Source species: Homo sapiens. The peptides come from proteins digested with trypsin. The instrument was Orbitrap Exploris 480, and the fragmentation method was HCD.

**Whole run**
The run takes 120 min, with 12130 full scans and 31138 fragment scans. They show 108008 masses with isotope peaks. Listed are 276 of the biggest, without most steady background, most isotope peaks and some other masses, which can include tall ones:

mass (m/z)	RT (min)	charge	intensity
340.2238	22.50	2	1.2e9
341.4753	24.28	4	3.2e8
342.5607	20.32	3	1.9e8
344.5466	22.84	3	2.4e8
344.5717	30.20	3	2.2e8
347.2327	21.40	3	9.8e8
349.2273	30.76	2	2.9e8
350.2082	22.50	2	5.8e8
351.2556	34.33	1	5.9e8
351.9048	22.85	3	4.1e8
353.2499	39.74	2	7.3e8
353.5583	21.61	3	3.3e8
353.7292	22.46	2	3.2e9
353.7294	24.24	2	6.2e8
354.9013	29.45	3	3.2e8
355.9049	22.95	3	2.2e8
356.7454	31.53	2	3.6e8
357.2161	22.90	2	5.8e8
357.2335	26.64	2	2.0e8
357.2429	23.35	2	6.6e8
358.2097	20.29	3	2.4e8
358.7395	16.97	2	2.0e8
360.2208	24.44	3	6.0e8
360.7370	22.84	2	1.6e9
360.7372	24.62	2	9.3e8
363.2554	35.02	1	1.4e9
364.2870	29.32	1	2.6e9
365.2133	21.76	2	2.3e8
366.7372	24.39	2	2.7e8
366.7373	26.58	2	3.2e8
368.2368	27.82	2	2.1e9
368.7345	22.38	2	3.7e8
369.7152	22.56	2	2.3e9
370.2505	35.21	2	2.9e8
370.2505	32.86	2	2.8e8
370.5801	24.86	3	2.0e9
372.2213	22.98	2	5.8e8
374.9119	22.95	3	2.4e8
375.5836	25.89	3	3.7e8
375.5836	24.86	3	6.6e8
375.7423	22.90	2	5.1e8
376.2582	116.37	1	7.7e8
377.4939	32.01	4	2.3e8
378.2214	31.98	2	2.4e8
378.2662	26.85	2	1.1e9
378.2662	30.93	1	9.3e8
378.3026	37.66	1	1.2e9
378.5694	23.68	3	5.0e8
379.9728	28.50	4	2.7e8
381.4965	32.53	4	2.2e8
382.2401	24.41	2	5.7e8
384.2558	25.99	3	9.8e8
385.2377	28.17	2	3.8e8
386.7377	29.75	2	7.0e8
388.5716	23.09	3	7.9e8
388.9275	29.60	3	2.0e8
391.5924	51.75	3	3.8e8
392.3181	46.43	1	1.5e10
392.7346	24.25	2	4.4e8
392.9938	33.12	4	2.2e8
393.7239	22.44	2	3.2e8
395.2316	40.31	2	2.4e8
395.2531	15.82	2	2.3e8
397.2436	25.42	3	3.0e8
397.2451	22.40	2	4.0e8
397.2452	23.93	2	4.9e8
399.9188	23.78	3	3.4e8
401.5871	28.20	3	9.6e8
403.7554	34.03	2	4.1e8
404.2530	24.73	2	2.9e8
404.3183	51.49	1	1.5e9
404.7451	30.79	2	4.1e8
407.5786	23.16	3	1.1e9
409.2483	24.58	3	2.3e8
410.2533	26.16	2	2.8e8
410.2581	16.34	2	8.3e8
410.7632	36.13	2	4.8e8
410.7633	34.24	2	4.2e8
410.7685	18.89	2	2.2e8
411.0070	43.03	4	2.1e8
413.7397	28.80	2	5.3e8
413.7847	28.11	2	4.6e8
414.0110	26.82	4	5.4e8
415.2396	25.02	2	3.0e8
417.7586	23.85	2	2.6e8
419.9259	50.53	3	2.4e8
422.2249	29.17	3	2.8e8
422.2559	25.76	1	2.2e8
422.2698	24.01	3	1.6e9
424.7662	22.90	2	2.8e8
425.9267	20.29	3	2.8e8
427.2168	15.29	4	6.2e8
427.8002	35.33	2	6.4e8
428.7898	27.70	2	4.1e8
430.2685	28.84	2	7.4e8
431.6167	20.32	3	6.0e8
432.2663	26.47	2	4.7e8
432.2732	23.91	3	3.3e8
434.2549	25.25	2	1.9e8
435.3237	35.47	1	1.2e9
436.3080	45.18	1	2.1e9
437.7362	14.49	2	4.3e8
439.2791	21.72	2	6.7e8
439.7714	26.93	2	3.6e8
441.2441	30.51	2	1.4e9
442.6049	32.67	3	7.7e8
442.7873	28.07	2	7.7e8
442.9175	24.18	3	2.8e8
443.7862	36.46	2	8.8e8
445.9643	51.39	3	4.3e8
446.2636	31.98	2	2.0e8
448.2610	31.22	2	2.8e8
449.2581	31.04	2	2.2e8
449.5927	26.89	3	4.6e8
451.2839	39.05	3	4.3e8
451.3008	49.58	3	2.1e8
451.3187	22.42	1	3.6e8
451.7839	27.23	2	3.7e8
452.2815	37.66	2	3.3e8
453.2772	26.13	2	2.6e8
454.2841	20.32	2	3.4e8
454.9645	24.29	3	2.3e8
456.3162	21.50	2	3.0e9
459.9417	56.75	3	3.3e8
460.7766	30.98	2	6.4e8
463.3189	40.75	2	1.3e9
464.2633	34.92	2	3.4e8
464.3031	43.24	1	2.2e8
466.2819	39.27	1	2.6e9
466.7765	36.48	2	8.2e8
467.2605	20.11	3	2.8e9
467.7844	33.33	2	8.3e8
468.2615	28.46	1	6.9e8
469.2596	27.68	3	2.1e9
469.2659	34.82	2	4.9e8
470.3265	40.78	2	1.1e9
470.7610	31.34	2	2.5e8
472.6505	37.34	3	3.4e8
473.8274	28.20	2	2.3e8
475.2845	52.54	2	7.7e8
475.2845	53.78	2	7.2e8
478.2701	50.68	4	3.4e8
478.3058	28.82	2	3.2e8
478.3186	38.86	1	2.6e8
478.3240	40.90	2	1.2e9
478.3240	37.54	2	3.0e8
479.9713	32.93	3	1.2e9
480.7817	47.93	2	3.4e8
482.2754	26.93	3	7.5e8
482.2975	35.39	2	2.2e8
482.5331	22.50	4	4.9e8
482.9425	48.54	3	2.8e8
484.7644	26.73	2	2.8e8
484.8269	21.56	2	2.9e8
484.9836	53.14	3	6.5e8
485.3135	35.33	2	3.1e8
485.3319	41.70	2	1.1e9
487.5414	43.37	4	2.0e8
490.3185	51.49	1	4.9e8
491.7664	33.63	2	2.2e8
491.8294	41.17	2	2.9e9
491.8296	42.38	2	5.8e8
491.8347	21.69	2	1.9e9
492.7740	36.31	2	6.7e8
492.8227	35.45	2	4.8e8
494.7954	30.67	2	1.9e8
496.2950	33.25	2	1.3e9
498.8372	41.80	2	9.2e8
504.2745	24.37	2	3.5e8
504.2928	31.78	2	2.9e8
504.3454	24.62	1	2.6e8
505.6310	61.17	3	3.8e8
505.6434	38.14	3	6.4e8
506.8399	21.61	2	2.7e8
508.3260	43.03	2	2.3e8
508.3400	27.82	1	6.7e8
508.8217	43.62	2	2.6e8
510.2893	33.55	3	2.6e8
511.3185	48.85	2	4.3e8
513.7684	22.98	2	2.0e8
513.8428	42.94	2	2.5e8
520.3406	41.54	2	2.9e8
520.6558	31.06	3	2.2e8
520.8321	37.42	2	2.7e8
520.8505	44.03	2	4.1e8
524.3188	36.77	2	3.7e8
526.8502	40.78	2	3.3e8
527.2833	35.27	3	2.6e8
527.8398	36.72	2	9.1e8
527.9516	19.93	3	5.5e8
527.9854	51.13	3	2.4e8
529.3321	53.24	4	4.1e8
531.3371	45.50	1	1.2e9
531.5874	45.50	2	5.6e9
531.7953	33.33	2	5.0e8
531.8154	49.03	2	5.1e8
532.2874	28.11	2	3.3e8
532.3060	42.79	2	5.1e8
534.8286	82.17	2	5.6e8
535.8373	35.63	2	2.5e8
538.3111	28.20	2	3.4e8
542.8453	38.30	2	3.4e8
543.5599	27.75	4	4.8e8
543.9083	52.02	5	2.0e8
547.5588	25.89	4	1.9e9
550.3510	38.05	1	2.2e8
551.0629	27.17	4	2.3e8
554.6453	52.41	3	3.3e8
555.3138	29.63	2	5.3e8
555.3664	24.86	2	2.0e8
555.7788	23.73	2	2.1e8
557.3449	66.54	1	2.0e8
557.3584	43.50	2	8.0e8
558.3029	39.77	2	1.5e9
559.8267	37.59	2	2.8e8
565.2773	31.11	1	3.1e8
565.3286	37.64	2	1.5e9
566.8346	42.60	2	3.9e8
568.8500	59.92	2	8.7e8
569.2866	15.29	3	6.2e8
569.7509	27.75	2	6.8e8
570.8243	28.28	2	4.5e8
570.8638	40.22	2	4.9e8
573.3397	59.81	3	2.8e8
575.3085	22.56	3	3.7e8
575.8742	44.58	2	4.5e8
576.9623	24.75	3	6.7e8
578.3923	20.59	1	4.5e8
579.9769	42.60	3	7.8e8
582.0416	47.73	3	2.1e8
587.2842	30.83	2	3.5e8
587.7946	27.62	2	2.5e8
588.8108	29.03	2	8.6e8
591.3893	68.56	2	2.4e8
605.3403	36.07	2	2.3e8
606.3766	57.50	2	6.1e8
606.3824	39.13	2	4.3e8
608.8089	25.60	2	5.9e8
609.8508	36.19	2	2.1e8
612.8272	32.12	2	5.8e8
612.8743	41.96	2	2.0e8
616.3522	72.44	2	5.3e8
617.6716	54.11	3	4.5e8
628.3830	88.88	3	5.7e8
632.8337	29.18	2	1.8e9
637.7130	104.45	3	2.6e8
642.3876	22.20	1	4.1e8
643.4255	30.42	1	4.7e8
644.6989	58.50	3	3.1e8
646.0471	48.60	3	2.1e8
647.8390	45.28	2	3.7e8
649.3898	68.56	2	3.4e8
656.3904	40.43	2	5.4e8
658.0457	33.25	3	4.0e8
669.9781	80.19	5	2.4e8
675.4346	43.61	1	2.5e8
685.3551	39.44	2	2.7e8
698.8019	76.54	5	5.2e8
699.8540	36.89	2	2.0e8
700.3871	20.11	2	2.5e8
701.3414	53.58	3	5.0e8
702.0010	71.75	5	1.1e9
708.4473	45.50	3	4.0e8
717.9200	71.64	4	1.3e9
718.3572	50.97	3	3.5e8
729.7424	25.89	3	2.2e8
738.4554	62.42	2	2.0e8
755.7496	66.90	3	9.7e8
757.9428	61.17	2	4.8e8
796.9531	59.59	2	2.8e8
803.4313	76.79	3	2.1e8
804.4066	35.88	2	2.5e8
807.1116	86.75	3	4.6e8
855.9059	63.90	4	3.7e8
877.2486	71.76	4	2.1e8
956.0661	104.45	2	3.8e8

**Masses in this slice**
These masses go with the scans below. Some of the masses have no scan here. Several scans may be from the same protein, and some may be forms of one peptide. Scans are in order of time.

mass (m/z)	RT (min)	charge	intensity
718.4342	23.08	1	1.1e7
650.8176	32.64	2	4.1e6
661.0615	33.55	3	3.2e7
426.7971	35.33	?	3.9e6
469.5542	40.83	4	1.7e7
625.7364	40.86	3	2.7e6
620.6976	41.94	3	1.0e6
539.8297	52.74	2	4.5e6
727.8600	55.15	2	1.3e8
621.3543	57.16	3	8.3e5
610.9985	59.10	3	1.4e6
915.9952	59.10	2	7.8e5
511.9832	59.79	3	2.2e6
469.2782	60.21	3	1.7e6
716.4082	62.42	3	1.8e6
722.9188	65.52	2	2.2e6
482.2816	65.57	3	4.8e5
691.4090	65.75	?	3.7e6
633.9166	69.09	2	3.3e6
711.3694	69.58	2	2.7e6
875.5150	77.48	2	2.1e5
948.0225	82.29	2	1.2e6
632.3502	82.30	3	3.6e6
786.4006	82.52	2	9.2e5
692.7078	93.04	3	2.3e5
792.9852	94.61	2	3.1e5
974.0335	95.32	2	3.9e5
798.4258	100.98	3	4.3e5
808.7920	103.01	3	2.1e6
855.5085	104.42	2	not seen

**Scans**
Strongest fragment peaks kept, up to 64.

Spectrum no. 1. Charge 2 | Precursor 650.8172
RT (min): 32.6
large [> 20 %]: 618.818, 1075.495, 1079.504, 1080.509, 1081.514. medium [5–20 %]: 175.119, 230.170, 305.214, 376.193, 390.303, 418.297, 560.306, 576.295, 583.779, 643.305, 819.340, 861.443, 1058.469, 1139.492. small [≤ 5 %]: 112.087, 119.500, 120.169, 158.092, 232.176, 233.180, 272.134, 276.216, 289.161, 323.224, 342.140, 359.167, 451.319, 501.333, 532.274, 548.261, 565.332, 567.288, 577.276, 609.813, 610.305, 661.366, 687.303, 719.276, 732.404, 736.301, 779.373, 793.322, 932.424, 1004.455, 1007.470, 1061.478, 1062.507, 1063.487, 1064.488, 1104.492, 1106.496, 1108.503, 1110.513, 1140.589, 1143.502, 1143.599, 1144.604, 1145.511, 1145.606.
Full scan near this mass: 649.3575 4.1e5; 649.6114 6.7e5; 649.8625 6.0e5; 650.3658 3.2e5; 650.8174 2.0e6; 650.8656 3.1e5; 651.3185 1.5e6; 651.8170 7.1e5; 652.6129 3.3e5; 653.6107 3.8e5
Suggested sequence: [TMTpro]-LM[Oxidation]C[Carbamidomethyl]AESNR 90%
Protein: Complement factor D (CFD, P00746)
Fragment matches: [(112.087, "R-NH3 immonium"), (158.092, "y1-NH3+"), (175.119, "y1+"), (272.134, "y2-NH3+"), (289.161, "y2+"), (305.214, "cleaved tag"), (359.167, "y3-NH3+"), (376.193, "y3+"), (390.303, "a1+"), (418.297, "b1+"), (501.333, "b2-CH4SO+"), (565.332, "b2+"), (618.818, "p-CH4SO++"), (661.366, "b3-CH4SO+"), (719.276, "y6-NH3+"), (732.404, "b4-CH4SO+"), (736.301, "y6+"), (819.340, "y7-CH4SO+"), (861.443, "b5-CH4SO+"), (1108.503, "b7-H2O+")]

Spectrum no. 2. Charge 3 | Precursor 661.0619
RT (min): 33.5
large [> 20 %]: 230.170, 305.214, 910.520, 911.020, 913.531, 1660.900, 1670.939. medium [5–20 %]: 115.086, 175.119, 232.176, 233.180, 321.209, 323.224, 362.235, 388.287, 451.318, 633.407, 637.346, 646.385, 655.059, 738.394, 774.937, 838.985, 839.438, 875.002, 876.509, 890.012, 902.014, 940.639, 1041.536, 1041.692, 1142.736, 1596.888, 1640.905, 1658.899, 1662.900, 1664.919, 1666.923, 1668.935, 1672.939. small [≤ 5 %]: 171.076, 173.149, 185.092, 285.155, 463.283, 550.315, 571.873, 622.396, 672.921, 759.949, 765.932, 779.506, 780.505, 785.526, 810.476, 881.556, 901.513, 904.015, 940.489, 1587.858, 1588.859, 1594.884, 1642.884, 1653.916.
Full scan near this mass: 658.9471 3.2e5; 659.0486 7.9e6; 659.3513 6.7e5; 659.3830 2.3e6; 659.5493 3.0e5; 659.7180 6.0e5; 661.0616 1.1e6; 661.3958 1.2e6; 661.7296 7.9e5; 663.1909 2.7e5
Suggested sequence: [TMTpro]-GTSSTTTTGK[TMTpro]K[TMTpro] 99%
Protein: Plasminogen (PLG, P00747)
Fragment matches: [(305.214, "cleaved tag"), (362.235, "b1+"), (451.318, "y1+"), (463.283, "b2+"), (550.315, "b3+"), (571.873, "y5++"), (622.396, "y6++"), (637.346, "b4+"), (655.059, "p-H2O+++"), (672.921, "y7++"), (738.394, "b5+"), (759.949, "y9++"), (765.932, "b10++"), (810.476, "y10++"), (839.438, "b6+"), (940.489, "b7+"), (940.639, "y3+"), (1041.536, "b8+"), (1041.692, "y4+"), (1142.736, "y5+")]

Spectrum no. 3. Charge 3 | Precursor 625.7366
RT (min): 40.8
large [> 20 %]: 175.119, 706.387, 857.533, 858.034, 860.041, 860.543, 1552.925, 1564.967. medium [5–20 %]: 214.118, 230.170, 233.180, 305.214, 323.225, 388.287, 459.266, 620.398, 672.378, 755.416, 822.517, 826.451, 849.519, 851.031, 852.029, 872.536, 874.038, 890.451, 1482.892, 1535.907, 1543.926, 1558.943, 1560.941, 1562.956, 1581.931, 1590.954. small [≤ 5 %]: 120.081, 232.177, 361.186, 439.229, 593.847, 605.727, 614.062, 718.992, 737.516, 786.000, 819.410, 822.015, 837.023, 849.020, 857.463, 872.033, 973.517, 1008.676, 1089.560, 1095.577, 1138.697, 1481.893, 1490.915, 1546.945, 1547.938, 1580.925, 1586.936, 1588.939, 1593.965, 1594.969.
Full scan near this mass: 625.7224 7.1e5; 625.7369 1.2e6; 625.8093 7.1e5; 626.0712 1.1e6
Suggested sequence: [TMTpro]-K[TMTpro]K[TMTpro]PGIYTR 90%
Protein: Complement factor D (CFD, P00746)
Fragment matches: [(175.119, "y1+"), (305.214, "cleaved tag"), (439.229, "y3+"), (706.387, "y6+"), (718.992, "b5++"), (737.516, "b1+"), (1138.697, "y7+")]

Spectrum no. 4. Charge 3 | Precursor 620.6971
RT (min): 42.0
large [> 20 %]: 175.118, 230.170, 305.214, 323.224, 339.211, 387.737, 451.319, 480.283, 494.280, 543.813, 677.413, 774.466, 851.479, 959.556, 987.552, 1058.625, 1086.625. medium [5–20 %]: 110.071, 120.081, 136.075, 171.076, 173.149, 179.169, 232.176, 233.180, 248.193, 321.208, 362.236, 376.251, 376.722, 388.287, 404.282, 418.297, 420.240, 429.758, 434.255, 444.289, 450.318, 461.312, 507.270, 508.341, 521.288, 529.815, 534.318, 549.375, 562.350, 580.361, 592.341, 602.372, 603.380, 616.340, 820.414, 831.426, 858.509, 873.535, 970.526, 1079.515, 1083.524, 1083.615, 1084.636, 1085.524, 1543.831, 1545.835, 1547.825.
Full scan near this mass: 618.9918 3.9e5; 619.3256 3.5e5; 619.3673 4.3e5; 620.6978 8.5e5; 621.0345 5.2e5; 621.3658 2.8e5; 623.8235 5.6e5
Suggested sequence: [TMTpro]-RPGTAAEVPPEK[TMTpro] 99%
Protein: Adipocyte enhancer-binding protein 1 (AEBP1, Q8IUX7)
Fragment matches: [(305.214, "cleaved tag"), (339.211, "y3++"), (387.737, "y4++"), (429.758, "b6++"), (451.319, "y1+"), (461.312, "b1+"), (494.280, "b7++"), (543.813, "b8++"), (562.350, "y2-H2O+"), (580.361, "y2+"), (592.341, "b9++"), (677.413, "y3+"), (774.466, "y4+"), (858.509, "b6+"), (873.535, "y5+"), (959.556, "a7+"), (970.526, "b7-NH3+"), (987.552, "b7+"), (1058.625, "a8+"), (1086.625, "b8+")]

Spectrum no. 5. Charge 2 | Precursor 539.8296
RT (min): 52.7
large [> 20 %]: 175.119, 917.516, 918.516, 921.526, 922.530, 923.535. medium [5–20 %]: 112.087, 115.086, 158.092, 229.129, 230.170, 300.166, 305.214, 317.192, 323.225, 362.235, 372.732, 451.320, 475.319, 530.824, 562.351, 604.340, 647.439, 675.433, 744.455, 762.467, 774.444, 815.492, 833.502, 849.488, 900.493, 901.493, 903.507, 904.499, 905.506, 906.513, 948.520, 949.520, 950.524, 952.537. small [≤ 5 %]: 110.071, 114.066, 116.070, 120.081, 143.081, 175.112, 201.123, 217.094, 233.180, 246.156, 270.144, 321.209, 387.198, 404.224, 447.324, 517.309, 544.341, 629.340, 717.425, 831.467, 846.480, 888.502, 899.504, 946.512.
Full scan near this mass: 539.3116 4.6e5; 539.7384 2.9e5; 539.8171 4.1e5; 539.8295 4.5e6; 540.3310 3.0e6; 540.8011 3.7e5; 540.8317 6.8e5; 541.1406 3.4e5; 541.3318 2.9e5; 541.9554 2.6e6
Suggested sequence: [TMTpro]-GLSLSAAR 99%
Protein: Solute carrier family 12 member 6 (SLC12A6, Q9UHW9) (or a close relative)
Fragment matches: [(112.087, "R-NH3 immonium"), (158.092, "y1-NH3+"), (175.119, "y1+"), (229.129, "y2-NH3+"), (246.156, "y2+"), (300.166, "y3-NH3+"), (305.214, "cleaved tag"), (317.192, "y3+"), (362.235, "b1+"), (387.198, "y4-NH3+"), (404.224, "y4+"), (447.324, "a2+"), (475.319, "b2+"), (517.309, "y5+"), (530.824, "p-H2O++"), (544.341, "b3-H2O+"), (562.351, "b3+"), (604.340, "y6+"), (647.439, "a4+"), (675.433, "b4+"), (717.425, "y7+"), (744.455, "b5-H2O+"), (762.467, "b5+"), (815.492, "b6-H2O+"), (833.502, "b6+")]

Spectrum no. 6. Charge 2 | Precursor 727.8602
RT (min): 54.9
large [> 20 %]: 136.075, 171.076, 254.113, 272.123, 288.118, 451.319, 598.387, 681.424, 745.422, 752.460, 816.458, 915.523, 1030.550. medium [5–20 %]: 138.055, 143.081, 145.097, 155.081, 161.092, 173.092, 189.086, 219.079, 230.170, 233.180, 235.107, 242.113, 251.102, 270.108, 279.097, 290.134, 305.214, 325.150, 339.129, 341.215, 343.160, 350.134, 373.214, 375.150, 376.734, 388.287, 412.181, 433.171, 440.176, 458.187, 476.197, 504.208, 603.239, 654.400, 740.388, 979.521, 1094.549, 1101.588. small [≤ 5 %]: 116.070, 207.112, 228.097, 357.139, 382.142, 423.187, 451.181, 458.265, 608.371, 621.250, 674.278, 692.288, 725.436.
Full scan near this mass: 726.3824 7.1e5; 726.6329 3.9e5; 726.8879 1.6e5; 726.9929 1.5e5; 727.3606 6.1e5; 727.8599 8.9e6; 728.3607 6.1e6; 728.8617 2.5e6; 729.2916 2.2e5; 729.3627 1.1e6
Suggested sequence: TSTADYAM[Oxidation]FK[TMTpro] 99%
Protein: Fibrinogen gamma chain (FGG, P02679)
Fragment matches: [(136.075, "Y immonium"), (145.097, "internal TA-CO"), (155.081, "internal TA-H2O"), (161.092, "a2+"), (171.076, "b2-H2O+"), (173.092, "internal TA"), (189.086, "b2+"), (207.112, "internal YA-CO"), (219.079, "internal AM[Oxidation]"), (235.107, "internal YA"), (251.102, "internal DY-CO"), (270.108, "internal TAD-H2O"), (272.123, "b3-H2O+"), (279.097, "internal DY"), (288.118, "internal TAD"), (290.134, "b3+"), (305.214, "cleaved tag"), (343.160, "b4-H2O+"), (350.134, "internal ADY"), (375.150, "internal STAD"), (382.142, "internal YAM[Oxidation]"), (451.181, "internal TADY"), (451.319, "y1+"), (458.187, "b5-H2O+"), (476.197, "b5+"), (598.387, "y2+"), (621.250, "b6-H2O+"), (681.424, "y3-CH4SO+"), (692.288, "b7-H2O+"), (745.422, "y3+"), (752.460, "y4-CH4SO+"), (816.458, "y4+"), (915.523, "y5-CH4SO+"), (979.521, "y5+"), (1030.550, "y6-CH4SO+"), (1094.549, "y6+"), (1101.588, "y7-CH4SO+")]

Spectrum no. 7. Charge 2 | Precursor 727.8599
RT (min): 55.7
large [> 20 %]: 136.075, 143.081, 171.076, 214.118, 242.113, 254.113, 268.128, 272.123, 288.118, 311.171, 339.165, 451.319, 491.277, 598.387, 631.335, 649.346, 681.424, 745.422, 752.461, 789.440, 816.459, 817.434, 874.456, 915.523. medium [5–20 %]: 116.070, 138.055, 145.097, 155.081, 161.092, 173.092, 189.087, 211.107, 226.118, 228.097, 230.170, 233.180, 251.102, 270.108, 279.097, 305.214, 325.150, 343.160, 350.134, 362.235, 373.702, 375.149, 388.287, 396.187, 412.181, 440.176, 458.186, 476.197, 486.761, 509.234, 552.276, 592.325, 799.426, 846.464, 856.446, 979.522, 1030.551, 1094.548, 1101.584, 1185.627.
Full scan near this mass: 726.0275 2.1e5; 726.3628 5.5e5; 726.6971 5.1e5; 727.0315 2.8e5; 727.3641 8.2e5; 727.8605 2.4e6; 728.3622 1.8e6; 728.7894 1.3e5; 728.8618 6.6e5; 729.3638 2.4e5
The same precursor as scan 6. Shared peaks include scan 6's b2+, b5+, y1+, y2+, y3+, y4+, y5+ and y6+.
Suggested sequence: TSTADYAM[Oxidation]FK[TMTpro] 99%
Protein: Fibrinogen gamma chain (FGG, P02679)
Fragment matches: [(136.075, "Y immonium"), (161.092, "a2+"), (171.076, "b2-H2O+"), (189.087, "b2+"), (270.108, "internal TAD-H2O"), (272.123, "b3-H2O+"), (288.118, "internal TAD"), (305.214, "cleaved tag"), (343.160, "b4-H2O+"), (350.134, "internal ADY"), (375.149, "internal STAD"), (451.319, "y1+"), (458.186, "b5-H2O+"), (476.197, "b5+"), (598.387, "y2+"), (681.424, "y3-CH4SO+"), (745.422, "y3+"), (752.461, "y4-CH4SO+"), (799.426, "y4-NH3+"), (816.459, "y4+"), (915.523, "y5-CH4SO+"), (979.522, "y5+"), (1030.551, "y6-CH4SO+"), (1094.548, "y6+"), (1101.584, "y7-CH4SO+")]

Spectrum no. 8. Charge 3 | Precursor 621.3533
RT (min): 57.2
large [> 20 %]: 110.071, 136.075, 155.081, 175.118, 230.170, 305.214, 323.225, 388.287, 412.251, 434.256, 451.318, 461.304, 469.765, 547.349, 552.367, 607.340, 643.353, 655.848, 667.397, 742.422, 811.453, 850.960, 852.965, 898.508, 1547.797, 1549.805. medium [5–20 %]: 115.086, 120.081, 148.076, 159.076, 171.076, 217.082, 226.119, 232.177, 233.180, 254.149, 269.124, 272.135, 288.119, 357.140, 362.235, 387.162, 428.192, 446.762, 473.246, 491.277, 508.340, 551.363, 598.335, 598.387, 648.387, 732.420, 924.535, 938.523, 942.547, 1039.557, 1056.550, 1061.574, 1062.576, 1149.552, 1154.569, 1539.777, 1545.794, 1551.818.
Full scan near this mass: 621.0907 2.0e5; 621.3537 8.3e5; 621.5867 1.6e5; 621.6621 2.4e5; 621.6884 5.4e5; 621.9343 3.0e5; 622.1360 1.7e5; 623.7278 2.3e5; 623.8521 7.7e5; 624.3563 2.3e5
Suggested sequence: [TMTpro]-EITYIN[Deamidated]RDTK[TMTpro] 99%
Protein: Secreted frizzled-related protein 2 (SFRP2, Q96HF1)
Fragment matches: [(136.075, "Y immonium"), (305.214, "cleaved tag"), (387.162, "internal N[Deamidated]RD"), (412.251, "y4++"), (434.256, "b1+"), (451.318, "y1+"), (469.765, "y5++"), (552.367, "y2+"), (598.335, "b7++"), (648.387, "b3+"), (655.848, "b8++"), (667.397, "y3+"), (811.453, "b4+"), (924.535, "b5+"), (938.523, "y5+"), (1039.557, "b6+")]

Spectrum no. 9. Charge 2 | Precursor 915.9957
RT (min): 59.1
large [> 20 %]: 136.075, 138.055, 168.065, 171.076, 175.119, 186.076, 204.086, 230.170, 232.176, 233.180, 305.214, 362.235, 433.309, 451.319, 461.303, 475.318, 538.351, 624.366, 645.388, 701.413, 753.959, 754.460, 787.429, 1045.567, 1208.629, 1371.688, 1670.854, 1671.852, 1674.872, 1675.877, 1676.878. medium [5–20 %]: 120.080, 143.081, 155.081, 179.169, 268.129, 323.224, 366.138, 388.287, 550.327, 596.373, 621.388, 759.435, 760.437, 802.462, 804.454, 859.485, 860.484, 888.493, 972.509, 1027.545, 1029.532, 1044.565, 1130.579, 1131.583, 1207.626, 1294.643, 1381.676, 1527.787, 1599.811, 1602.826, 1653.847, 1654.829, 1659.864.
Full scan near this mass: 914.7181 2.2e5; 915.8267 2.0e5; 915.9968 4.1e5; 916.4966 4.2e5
Suggested sequence: [TMTpro]-GVYYQGGTYSK[TMTpro] 99%
Protein: Fibrinogen gamma chain (FGG, P02679)
Fragment matches: [(136.075, "Y immonium"), (305.214, "cleaved tag"), (362.235, "b1+"), (433.309, "a2+"), (451.319, "y1+"), (461.303, "b2+"), (538.351, "y2+"), (596.373, "a3+"), (624.366, "b3+"), (701.413, "y3+"), (759.435, "a4+"), (787.429, "b4+"), (802.462, "y4+"), (859.485, "y5+"), (860.484, "y5+ M+1"), (972.509, "b6+"), (1027.545, "y7-NH3+"), (1029.532, "b7+"), (1044.565, "y7+"), (1045.567, "y7+ M+1"), (1130.579, "b8+"), (1131.583, "b8+ M+1"), (1207.626, "y8+")]

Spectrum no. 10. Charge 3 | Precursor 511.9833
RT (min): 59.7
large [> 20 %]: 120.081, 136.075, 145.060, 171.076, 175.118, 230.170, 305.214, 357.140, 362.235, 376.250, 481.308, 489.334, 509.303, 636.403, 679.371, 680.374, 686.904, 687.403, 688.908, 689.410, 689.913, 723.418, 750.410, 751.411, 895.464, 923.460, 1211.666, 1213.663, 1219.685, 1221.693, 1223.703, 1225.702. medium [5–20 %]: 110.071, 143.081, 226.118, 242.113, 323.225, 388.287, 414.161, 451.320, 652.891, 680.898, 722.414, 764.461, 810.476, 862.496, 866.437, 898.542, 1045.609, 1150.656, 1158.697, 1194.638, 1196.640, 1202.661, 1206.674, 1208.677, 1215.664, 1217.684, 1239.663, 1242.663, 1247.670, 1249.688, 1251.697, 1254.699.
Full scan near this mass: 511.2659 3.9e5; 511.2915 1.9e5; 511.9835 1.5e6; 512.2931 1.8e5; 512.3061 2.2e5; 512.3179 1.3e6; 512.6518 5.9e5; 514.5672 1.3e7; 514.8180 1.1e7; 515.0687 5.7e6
Suggested sequence: [TMTpro]-AIFAGYK[TMTpro]R 90%
Protein: Large ribosomal subunit protein eL33 (RPL35A, P18077)
Fragment matches: [(120.081, "F immonium"), (136.075, "Y immonium"), (175.118, "y1+"), (305.214, "cleaved tag"), (376.250, "b1+"), (489.334, "b2+"), (636.403, "b3+"), (764.461, "b5+"), (810.476, "y4-NH3+"), (898.542, "y5+"), (1045.609, "y6+"), (1158.697, "y7+")]

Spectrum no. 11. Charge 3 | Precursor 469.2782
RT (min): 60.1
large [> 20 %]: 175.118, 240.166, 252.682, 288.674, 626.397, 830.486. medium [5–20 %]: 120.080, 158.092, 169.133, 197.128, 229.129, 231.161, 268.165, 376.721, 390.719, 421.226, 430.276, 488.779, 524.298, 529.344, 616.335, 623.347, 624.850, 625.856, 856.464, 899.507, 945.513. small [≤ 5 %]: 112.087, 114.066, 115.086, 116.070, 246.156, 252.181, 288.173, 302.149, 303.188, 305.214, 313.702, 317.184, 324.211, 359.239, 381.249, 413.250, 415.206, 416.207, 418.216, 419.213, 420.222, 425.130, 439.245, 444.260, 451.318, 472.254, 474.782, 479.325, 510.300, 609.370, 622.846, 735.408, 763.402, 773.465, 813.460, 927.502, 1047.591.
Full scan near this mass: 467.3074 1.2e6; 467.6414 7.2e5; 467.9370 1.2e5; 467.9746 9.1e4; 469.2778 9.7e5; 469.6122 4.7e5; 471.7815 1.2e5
Suggested sequence: [TMTpro]-RN[Deamidated]GFPVALAR 99%
Protein: Myeloperoxidase (MPO, P05164)
Fragment matches: [(112.087, "R-NH3 immonium"), (120.080, "F immonium"), (158.092, "y1-NH3+"), (169.133, "internal PV-CO"), (175.118, "y1+"), (197.128, "internal PV"), (229.129, "y2-NH3+"), (231.161, "b1++"), (246.156, "y2+"), (268.165, "internal PVA"), (288.674, "b2++"), (302.149, "internal GFP"), (305.214, "cleaved tag"), (313.702, "y6++"), (317.184, "b3++"), (359.239, "y3+"), (381.249, "internal PVAL"), (390.719, "b4++"), (413.250, "y4-NH3+"), (430.276, "y4+"), (439.245, "b5++"), (488.779, "b6++"), (524.298, "b7++"), (529.344, "y5+"), (609.370, "y6-NH3+"), (616.335, "b3-NH3+"), (626.397, "y6+"), (763.402, "b4-NH3+"), (773.465, "y7+"), (813.460, "y8-NH3+"), (830.486, "y8+"), (945.513, "y9+"), (1047.591, "b7+")]

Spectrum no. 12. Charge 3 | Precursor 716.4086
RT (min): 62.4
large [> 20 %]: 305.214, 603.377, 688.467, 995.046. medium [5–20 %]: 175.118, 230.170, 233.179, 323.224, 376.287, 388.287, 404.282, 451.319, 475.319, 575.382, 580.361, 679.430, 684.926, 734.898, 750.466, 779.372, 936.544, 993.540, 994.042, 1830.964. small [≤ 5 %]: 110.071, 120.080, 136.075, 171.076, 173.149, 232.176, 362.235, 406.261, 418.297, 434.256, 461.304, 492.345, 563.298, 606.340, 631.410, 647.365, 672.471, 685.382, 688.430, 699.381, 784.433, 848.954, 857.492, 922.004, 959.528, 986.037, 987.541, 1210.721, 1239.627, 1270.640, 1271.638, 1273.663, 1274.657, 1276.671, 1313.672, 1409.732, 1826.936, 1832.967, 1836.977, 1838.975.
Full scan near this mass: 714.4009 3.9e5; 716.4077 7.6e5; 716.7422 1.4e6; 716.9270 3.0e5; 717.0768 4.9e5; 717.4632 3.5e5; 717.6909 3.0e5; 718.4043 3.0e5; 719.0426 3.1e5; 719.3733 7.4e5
Suggested sequence: [TMTpro]-EETDK[TMTpro]WAVEK[TMTpro] 99%
Protein: Adipocyte enhancer-binding protein 1 (AEBP1, Q8IUX7)
Fragment matches: [(305.214, "cleaved tag"), (406.261, "a1+"), (434.256, "b1+"), (451.319, "y1+"), (563.298, "b2+"), (580.361, "y2+"), (606.340, "b5++"), (679.430, "y3+"), (684.926, "y6++"), (699.381, "b6++"), (734.898, "b7++"), (750.466, "y4+"), (779.372, "b4+"), (784.433, "b8++"), (848.954, "b9++"), (857.492, "y9++"), (936.544, "y5+")]

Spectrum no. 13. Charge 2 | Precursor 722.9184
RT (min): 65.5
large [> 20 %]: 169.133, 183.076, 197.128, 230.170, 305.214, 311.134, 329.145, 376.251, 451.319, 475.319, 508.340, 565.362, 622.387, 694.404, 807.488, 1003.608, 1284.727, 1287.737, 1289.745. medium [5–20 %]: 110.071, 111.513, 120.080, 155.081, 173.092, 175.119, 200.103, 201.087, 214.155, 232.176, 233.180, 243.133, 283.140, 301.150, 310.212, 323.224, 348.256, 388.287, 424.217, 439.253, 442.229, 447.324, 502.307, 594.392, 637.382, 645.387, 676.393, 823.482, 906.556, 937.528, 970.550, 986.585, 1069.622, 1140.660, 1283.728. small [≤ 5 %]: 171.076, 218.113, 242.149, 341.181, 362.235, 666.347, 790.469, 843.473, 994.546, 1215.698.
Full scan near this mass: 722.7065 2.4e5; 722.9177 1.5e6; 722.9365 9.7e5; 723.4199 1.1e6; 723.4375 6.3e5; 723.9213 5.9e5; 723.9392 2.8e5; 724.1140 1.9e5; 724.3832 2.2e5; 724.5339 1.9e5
Suggested sequence: EAQLPVIENK[TMTpro] 99%
Protein: Plasminogen (PLG, P00747)
Fragment matches: [(169.133, "internal PV-CO"), (173.092, "a2+"), (183.076, "b2-H2O+"), (197.128, "internal PV"), (200.103, "internal AQ"), (201.087, "b2+"), (214.155, "internal QL-CO"), (242.149, "internal QL"), (243.133, "internal IE"), (301.150, "a3+"), (305.214, "cleaved tag"), (310.212, "internal LPV"), (311.134, "b3-H2O+"), (329.145, "b3+"), (424.217, "b4-H2O+"), (439.253, "internal PVIE"), (442.229, "b4+"), (451.319, "y1+"), (502.307, "y6++"), (565.362, "y2+"), (676.393, "y3-H2O+"), (694.404, "y3+"), (790.469, "y4-NH3+"), (807.488, "y4+"), (906.556, "y5+"), (986.585, "y6-NH3+"), (1003.608, "y6+")]

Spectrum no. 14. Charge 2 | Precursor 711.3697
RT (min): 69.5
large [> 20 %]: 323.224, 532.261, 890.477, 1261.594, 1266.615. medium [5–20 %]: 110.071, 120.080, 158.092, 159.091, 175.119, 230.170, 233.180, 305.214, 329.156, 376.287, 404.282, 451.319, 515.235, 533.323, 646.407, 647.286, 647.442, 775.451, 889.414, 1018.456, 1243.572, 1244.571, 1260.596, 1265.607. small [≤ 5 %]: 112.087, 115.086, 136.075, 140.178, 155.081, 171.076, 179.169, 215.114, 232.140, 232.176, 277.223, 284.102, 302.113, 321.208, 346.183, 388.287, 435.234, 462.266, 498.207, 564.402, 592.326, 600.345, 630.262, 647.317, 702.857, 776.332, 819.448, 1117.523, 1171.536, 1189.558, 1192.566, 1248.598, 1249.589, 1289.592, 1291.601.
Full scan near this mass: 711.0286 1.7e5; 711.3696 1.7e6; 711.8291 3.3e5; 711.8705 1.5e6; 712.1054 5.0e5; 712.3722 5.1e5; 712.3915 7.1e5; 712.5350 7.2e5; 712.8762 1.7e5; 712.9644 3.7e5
Suggested sequence: [TMTpro]-VELEDWNGR 99%
Protein: Fibrinogen gamma chain (FGG, P02679)
Fragment matches: [(112.087, "R-NH3 immonium"), (158.092, "y1-NH3+"), (159.091, "W immonium"), (175.119, "y1+"), (215.114, "y2-NH3+"), (232.140, "y2+"), (302.113, "internal DW"), (305.214, "cleaved tag"), (329.156, "y3-NH3+"), (346.183, "y3+"), (376.287, "a1+"), (404.282, "b1+"), (515.235, "y4-NH3+"), (532.261, "y4+"), (533.323, "b2+"), (630.262, "y5-NH3+"), (646.407, "b3+"), (647.286, "y5+"), (702.857, "p-NH3++"), (775.451, "b4+"), (776.332, "y6+"), (889.414, "y7+"), (890.477, "b5+"), (1018.456, "y8+")]

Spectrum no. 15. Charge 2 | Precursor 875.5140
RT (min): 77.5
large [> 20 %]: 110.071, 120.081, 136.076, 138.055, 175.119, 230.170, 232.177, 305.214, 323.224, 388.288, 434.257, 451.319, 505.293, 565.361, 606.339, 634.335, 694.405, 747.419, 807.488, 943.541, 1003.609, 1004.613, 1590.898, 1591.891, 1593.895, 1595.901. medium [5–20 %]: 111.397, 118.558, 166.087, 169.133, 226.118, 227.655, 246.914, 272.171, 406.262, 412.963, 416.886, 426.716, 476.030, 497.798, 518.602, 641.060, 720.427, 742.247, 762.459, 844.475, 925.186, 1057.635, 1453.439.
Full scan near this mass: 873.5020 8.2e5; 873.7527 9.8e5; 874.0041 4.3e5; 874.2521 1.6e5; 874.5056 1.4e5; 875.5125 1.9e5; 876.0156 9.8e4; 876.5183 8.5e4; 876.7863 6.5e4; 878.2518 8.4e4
Compared with scan 13, the neutral mass is about 305.19 Da heavier. The peaks in common include scan 13's y1+, y2+, y3+, y4+ and y6+. Moved by the same mass: scan 13's b3+ to 634.335, b4+ to 747.419.
Suggested sequence: [TMTpro]-EAQ[Deamidated]LPVIENK[TMTpro] 99%
Protein: Plasminogen (PLG, P00747)
Fragment matches: [(305.214, "cleaved tag"), (406.262, "a1+"), (434.257, "b1+"), (451.319, "y1+"), (505.293, "b2+"), (565.361, "y2+"), (606.339, "a3+"), (634.335, "b3+"), (694.405, "y3+"), (747.419, "b4+"), (807.488, "y4+"), (844.475, "b5+"), (943.541, "b6+"), (1003.609, "y6+"), (1004.613, "y6+ M+1")]

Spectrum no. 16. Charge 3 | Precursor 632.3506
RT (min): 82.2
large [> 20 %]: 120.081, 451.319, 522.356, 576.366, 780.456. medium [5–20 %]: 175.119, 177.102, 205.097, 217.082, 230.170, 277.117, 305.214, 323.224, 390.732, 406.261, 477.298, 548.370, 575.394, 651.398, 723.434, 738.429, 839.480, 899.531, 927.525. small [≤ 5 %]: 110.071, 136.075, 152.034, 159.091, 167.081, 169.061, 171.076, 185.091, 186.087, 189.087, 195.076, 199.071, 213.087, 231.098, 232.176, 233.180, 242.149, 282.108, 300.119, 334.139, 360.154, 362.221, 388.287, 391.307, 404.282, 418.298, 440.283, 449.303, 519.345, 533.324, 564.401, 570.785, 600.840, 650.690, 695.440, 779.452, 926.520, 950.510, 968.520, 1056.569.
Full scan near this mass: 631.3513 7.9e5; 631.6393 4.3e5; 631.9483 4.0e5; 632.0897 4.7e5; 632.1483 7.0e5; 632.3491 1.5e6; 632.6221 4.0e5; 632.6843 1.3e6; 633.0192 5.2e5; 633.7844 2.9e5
Suggested sequence: [TMTpro]-TAVFGFETSEAK[TMTpro] 99%
Protein: Major vault protein (MVP, Q14764)
Fragment matches: [(120.081, "F immonium"), (171.076, "internal TS-H2O"), (177.102, "internal FG-CO"), (189.087, "internal TS"), (199.071, "internal SE-H2O"), (205.097, "internal FG"), (213.087, "internal ET-H2O"), (217.082, "internal SE"), (231.098, "internal ET"), (277.117, "internal FE"), (305.214, "cleaved tag"), (334.139, "internal GFE"), (406.261, "b1+"), (449.303, "a2+"), (451.319, "y1+"), (477.298, "b2+"), (522.356, "y2+"), (548.370, "a3+"), (576.366, "b3+"), (651.398, "y3+"), (695.440, "a4+"), (723.434, "b4+"), (738.429, "y4+"), (780.456, "b5+"), (839.480, "y5+"), (899.531, "a6+"), (927.525, "b6+"), (950.510, "y6-H2O+"), (968.520, "y6+"), (1056.569, "b7+")]

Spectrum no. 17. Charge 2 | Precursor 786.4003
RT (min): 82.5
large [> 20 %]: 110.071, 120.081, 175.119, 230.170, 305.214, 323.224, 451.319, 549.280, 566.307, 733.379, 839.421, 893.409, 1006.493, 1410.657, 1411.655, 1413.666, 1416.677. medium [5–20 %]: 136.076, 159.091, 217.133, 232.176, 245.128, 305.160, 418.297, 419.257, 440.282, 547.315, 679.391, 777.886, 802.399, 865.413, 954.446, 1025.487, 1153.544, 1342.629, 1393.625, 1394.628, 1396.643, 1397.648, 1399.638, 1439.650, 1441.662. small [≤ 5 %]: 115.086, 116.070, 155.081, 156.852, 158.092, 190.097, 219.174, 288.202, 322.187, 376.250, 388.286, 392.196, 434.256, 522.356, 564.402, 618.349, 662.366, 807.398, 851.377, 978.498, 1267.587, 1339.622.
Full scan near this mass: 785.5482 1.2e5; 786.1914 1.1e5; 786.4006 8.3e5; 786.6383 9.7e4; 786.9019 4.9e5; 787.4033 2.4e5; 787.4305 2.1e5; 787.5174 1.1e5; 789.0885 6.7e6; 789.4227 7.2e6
Suggested sequence: [TMTpro]-NQADC[Carbamidomethyl]IPFFR 99%
Protein: Myeloperoxidase (MPO, P05164)
Fragment matches: [(120.081, "F immonium"), (158.092, "y1-NH3+"), (175.119, "y1+"), (305.160, "y2-NH3+"), (305.214, "cleaved tag"), (322.187, "y2+"), (392.196, "internal PFF"), (419.257, "b1+"), (547.315, "b2+"), (549.280, "y4-NH3+"), (566.307, "y4+"), (618.349, "b3+"), (662.366, "y5-NH3+"), (679.391, "y5+"), (733.379, "b4+"), (777.886, "p-NH3++"), (839.421, "y6+"), (865.413, "a5+"), (893.409, "b5+"), (954.446, "y7+"), (978.498, "a6+"), (1006.493, "b6+"), (1025.487, "y8+"), (1153.544, "y9+")]

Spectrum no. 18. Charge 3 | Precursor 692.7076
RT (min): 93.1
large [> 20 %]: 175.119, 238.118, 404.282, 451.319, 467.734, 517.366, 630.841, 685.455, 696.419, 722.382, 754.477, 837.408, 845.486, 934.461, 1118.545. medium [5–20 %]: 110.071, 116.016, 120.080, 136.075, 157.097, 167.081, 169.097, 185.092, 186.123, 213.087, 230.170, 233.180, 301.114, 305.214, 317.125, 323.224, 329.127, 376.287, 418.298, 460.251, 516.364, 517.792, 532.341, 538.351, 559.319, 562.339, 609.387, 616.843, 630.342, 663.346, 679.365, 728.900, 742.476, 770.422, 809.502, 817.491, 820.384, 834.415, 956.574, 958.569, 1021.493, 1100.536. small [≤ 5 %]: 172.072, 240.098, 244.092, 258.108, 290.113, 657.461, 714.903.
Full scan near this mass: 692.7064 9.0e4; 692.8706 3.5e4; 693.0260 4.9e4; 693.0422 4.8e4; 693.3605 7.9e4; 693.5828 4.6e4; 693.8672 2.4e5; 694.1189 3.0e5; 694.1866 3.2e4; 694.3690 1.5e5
Suggested sequence: [TMTpro]-VIPAC[Carbamidomethyl]LPSPN[Deamidated]YVVADR 99%
Protein: Plasminogen (PLG, P00747)
Fragment matches: [(136.075, "Y immonium"), (157.097, "internal PS-CO"), (167.081, "internal PS-H2O"), (169.097, "internal PA"), (175.119, "y1+"), (185.092, "internal PS"), (213.087, "internal PN[Deamidated]"), (305.214, "cleaved tag"), (329.127, "internal PAC[Carbamidomethyl]"), (376.287, "a1+"), (404.282, "b1+"), (460.251, "y4+"), (467.734, "y8++"), (517.366, "b2+"), (559.319, "y5+"), (657.461, "a4+"), (685.455, "b4+"), (722.382, "y6+"), (817.491, "a5+"), (820.384, "y7-NH3+"), (837.408, "y7+"), (845.486, "b5+"), (934.461, "y8+"), (958.569, "b6+"), (1021.493, "y9+"), (1100.536, "y10-H2O+"), (1118.545, "y10+")]

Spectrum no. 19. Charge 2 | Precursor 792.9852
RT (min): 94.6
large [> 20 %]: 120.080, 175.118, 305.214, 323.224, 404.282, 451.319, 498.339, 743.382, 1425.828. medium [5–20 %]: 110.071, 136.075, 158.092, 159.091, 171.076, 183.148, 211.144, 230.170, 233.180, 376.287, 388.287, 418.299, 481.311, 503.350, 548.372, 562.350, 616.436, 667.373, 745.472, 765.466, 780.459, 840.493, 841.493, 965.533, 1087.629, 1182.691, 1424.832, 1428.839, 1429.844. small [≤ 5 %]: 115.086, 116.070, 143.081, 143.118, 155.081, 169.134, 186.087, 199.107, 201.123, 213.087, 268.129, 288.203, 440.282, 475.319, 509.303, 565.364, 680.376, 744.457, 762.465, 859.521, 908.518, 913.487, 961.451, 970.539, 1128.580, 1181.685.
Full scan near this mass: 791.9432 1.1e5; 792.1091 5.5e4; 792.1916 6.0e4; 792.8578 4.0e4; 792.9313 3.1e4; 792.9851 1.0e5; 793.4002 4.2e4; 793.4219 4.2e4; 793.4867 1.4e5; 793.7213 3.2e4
Suggested sequence: [TMTpro]-VVLEGGIDPILR 99%
Protein: Myeloperoxidase (MPO, P05164)
Fragment matches: [(158.092, "y1-NH3+"), (175.118, "y1+"), (288.203, "y2+"), (305.214, "cleaved tag"), (376.287, "a1+"), (404.282, "b1+"), (481.311, "y4-NH3+"), (498.339, "y4+"), (503.350, "b2+"), (616.436, "b3+"), (745.472, "b4+"), (765.466, "y7-H2O+"), (840.493, "y8+"), (859.521, "b6+"), (1087.629, "b8+"), (1181.685, "y11+")]

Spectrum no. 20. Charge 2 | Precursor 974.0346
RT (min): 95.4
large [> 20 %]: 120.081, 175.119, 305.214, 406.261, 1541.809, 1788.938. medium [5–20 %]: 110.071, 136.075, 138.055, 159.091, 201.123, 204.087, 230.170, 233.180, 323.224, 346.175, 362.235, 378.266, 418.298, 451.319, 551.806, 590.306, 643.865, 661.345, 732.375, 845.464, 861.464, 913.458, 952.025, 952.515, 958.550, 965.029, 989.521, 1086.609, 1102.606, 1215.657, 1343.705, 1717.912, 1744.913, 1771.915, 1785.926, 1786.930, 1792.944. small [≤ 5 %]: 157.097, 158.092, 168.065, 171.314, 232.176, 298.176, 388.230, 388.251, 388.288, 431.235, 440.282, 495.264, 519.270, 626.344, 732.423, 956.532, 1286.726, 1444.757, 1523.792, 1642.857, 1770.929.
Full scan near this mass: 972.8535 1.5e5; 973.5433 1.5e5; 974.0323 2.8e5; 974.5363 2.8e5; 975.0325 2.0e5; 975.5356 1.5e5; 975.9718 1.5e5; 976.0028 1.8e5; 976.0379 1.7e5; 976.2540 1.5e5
Suggested sequence: [TMTpro]-TPTQEQLLAAAMAAAR 99%
Protein: Adipocyte enhancer-binding protein 1 (AEBP1, Q8IUX7)
Fragment matches: [(158.092, "y1-NH3+"), (175.119, "y1+"), (305.214, "cleaved tag"), (378.266, "a1+"), (388.230, "y4+"), (406.261, "b1+"), (519.270, "y5+"), (590.306, "y6+"), (661.345, "y7+"), (732.375, "y8+"), (732.423, "b4+"), (845.464, "y9+"), (861.464, "b5+"), (958.550, "y10+"), (965.029, "p-H2O++"), (989.521, "b6+"), (1086.609, "y11+"), (1102.606, "b7+"), (1215.657, "y12+"), (1286.726, "b9+"), (1343.705, "y13+"), (1444.757, "y14+"), (1523.792, "y15-H2O+"), (1541.809, "y15+")]

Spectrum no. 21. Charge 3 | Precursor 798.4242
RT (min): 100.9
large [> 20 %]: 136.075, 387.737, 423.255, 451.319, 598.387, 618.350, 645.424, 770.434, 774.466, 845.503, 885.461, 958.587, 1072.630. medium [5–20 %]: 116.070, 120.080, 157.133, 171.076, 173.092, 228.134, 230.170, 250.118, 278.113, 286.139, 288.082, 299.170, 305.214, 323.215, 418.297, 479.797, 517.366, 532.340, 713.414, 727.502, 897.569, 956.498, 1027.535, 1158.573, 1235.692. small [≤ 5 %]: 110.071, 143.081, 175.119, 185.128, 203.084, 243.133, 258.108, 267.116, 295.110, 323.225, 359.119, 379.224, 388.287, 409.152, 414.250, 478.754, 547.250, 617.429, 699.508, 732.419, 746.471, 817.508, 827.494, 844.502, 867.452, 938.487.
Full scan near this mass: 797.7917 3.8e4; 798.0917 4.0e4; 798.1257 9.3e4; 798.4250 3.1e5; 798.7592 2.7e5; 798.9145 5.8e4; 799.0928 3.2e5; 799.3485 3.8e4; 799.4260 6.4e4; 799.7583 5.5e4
Suggested sequence: [TMTpro]-LNLEAINYMAADGDFK[TMTpro] 99%
Protein: Galectin-1 (LGALS1, P09382)
Fragment matches: [(120.080, "F immonium"), (136.075, "Y immonium"), (143.081, "internal AA"), (157.133, "internal AI-CO"), (185.128, "internal AI"), (203.084, "internal MA"), (228.134, "internal NL"), (243.133, "internal LE"), (250.118, "internal NY-CO"), (258.108, "internal AAD"), (267.116, "internal YM-CO"), (278.113, "internal NY"), (288.082, "internal DGD"), (295.110, "internal YM"), (299.170, "internal AIN"), (305.214, "cleaved tag"), (359.119, "internal ADGD"), (409.152, "internal NYM"), (418.297, "b1+"), (451.319, "y1+"), (478.754, "y6++"), (532.340, "b2+"), (598.387, "y2+"), (617.429, "a3+"), (645.424, "b3+"), (713.414, "y3+"), (746.471, "a4+"), (770.434, "y4+"), (774.466, "b4+"), (817.508, "a5+"), (827.494, "b5-H2O+"), (845.503, "b5+"), (867.452, "y5-H2O+"), (885.461, "y5+"), (938.487, "y6-H2O+"), (956.498, "y6+"), (958.587, "b6+"), (1027.535, "y7+"), (1072.630, "b7+"), (1158.573, "y8+"), (1235.692, "b8+")]

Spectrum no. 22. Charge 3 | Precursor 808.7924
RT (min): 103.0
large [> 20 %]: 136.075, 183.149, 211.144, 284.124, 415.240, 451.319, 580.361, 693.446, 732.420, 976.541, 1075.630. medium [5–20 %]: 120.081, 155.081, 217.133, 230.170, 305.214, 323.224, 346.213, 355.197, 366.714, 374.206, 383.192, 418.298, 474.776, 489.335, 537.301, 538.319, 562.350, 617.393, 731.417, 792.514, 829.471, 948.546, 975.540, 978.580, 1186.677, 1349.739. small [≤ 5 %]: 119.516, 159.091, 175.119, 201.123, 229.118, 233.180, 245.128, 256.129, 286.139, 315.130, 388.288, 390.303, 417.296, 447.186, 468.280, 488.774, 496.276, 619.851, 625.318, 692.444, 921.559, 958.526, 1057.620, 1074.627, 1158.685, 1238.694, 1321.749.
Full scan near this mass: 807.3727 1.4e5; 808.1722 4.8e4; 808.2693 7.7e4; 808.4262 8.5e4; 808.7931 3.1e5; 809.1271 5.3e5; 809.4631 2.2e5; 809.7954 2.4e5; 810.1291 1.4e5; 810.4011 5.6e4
Suggested sequence: [TMTpro]-LAQDPFPLYPGEVLEK[TMTpro] 99%
Protein: Major vault protein (MVP, Q14764)
Fragment matches: [(120.081, "F immonium"), (136.075, "Y immonium"), (155.081, "internal PG"), (183.149, "internal PL-CO"), (201.123, "internal EV-CO"), (211.144, "internal PL"), (217.133, "internal PF-CO"), (229.118, "internal EV"), (245.128, "internal PF"), (284.124, "internal PGE"), (286.139, "internal GEV"), (305.214, "cleaved tag"), (315.130, "internal AQD"), (374.206, "internal PLY"), (383.192, "internal PGEV"), (390.303, "a1+"), (418.298, "b1+"), (447.186, "internal YPGE"), (451.319, "y1+"), (489.335, "b2+"), (496.276, "internal PGEVL"), (538.319, "y7++"), (562.350, "y2-H2O+"), (580.361, "y2+"), (617.393, "b3+"), (619.851, "y8++"), (625.318, "internal PGEVLE"), (693.446, "y3+"), (732.420, "b4+"), (792.514, "y4+"), (829.471, "b5+"), (921.559, "y5+"), (948.546, "a6+"), (958.526, "b6-H2O+"), (976.541, "b6+"), (978.580, "y6+"), (1057.620, "y7-H2O+"), (1075.630, "y7+"), (1158.685, "a8+"), (1186.677, "b8+"), (1238.694, "y8+"), (1321.749, "a9+"), (1349.739, "b9+")]

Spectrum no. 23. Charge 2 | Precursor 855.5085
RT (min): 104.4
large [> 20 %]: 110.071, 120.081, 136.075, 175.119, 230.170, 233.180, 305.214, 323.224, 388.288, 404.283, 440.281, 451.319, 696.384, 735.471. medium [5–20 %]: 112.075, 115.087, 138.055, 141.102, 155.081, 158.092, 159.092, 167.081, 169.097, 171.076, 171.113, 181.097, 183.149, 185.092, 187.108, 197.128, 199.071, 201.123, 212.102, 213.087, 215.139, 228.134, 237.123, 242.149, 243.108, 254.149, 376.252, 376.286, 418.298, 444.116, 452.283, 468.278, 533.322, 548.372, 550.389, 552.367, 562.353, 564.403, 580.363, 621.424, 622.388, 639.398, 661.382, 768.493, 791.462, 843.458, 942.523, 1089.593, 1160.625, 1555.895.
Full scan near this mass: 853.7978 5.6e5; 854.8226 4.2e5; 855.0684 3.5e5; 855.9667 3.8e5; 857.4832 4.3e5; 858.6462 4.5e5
Suggested sequence: [TMTpro]-YLDFVFAVK[TMTpro] 99%
Protein: Lysosome-associated membrane glycoprotein 2 (LAMP2, P13473)
Fragment matches: [(120.081, "F immonium"), (136.075, "Y immonium"), (305.214, "cleaved tag"), (440.281, "a1+"), (451.319, "y1+"), (468.278, "b1+"), (550.389, "y2+"), (621.424, "y3+"), (696.384, "b3+"), (768.493, "y4+"), (843.458, "b4+"), (942.523, "b5+"), (1089.593, "b6+"), (1160.625, "b7+")]

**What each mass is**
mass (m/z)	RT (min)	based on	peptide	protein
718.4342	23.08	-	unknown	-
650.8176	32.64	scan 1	[TMTpro]-LM[Oxidation]C[Carbamidomethyl]AESNR	CFD
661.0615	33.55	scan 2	[TMTpro]-GTSSTTTTGK[TMTpro]K[TMTpro]	PLG
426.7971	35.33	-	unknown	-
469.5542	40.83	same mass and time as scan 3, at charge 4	[TMTpro]-K[TMTpro]K[TMTpro]PGIYTR	CFD
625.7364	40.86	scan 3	[TMTpro]-K[TMTpro]K[TMTpro]PGIYTR	CFD
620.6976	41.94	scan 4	[TMTpro]-RPGTAAEVPPEK[TMTpro]	AEBP1
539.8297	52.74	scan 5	[TMTpro]-GLSLSAAR	SLC12A6 (or a close relative)
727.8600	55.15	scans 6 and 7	TSTADYAM[Oxidation]FK[TMTpro]	FGG
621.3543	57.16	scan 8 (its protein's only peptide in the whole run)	[TMTpro]-EITYIN[Deamidated]RDTK[TMTpro]	SFRP2 (rests on one peptide)
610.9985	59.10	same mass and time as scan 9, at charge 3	[TMTpro]-GVYYQGGTYSK[TMTpro]	FGG
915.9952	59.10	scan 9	[TMTpro]-GVYYQGGTYSK[TMTpro]	FGG
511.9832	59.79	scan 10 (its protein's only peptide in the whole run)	[TMTpro]-AIFAGYK[TMTpro]R	RPL35A (rests on one peptide)
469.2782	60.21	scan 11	[TMTpro]-RN[Deamidated]GFPVALAR	MPO
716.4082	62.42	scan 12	[TMTpro]-EETDK[TMTpro]WAVEK[TMTpro]	AEBP1
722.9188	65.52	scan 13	EAQLPVIENK[TMTpro]	PLG
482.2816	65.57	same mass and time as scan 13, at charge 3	EAQLPVIENK[TMTpro]	PLG
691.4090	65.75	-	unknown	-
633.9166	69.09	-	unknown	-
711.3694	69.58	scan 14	[TMTpro]-VELEDWNGR	FGG
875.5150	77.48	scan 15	[TMTpro]-EAQ[Deamidated]LPVIENK[TMTpro]	PLG
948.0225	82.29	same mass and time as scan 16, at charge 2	[TMTpro]-TAVFGFETSEAK[TMTpro]	MVP
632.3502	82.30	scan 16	[TMTpro]-TAVFGFETSEAK[TMTpro]	MVP
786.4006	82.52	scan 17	[TMTpro]-NQADC[Carbamidomethyl]IPFFR	MPO
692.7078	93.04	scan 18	[TMTpro]-VIPAC[Carbamidomethyl]LPSPN[Deamidated]YVVADR	PLG
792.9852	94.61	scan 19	[TMTpro]-VVLEGGIDPILR	MPO
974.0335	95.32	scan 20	[TMTpro]-TPTQEQLLAAAMAAAR	AEBP1
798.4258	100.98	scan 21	[TMTpro]-LNLEAINYMAADGDFK[TMTpro]	LGALS1
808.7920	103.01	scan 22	[TMTpro]-LAQDPFPLYPGEVLEK[TMTpro]	MVP
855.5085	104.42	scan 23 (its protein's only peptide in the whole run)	[TMTpro]-YLDFVFAVK[TMTpro]	LAMP2 (rests on one peptide)

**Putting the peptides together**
- Scans 1 and 3: 2 peptides of Complement factor D (CFD, P00746). These scans cover residues 193-200 and 233-240 of its 253 residues.
- Scans 2, 13, 15 and 18: 3 peptides of Plasminogen (PLG, P00747). These scans cover residues 387-397, 681-696 and 718-727 of its 810 residues.
- Scans 4, 12 and 20: 3 peptides of Adipocyte enhancer-binding protein 1 (AEBP1, Q8IUX7). These scans cover residues 78-89, 351-360 and 778-793 of its 1158 residues.
- Scans 6, 7, 9 and 14: 3 peptides of Fibrinogen gamma chain (FGG, P02679). These scans cover residues 274-292 and 372-382 of its 453 residues.
- Scans 11, 17 and 19: 3 peptides of Myeloperoxidase (MPO, P05164). These scans cover residues 219-228, 305-314 and 537-548 of its 745 residues.
- Scans 16 and 22: 2 peptides of Major vault protein (MVP, Q14764). These scans cover residues 92-107 and 601-612 of its 893 residues.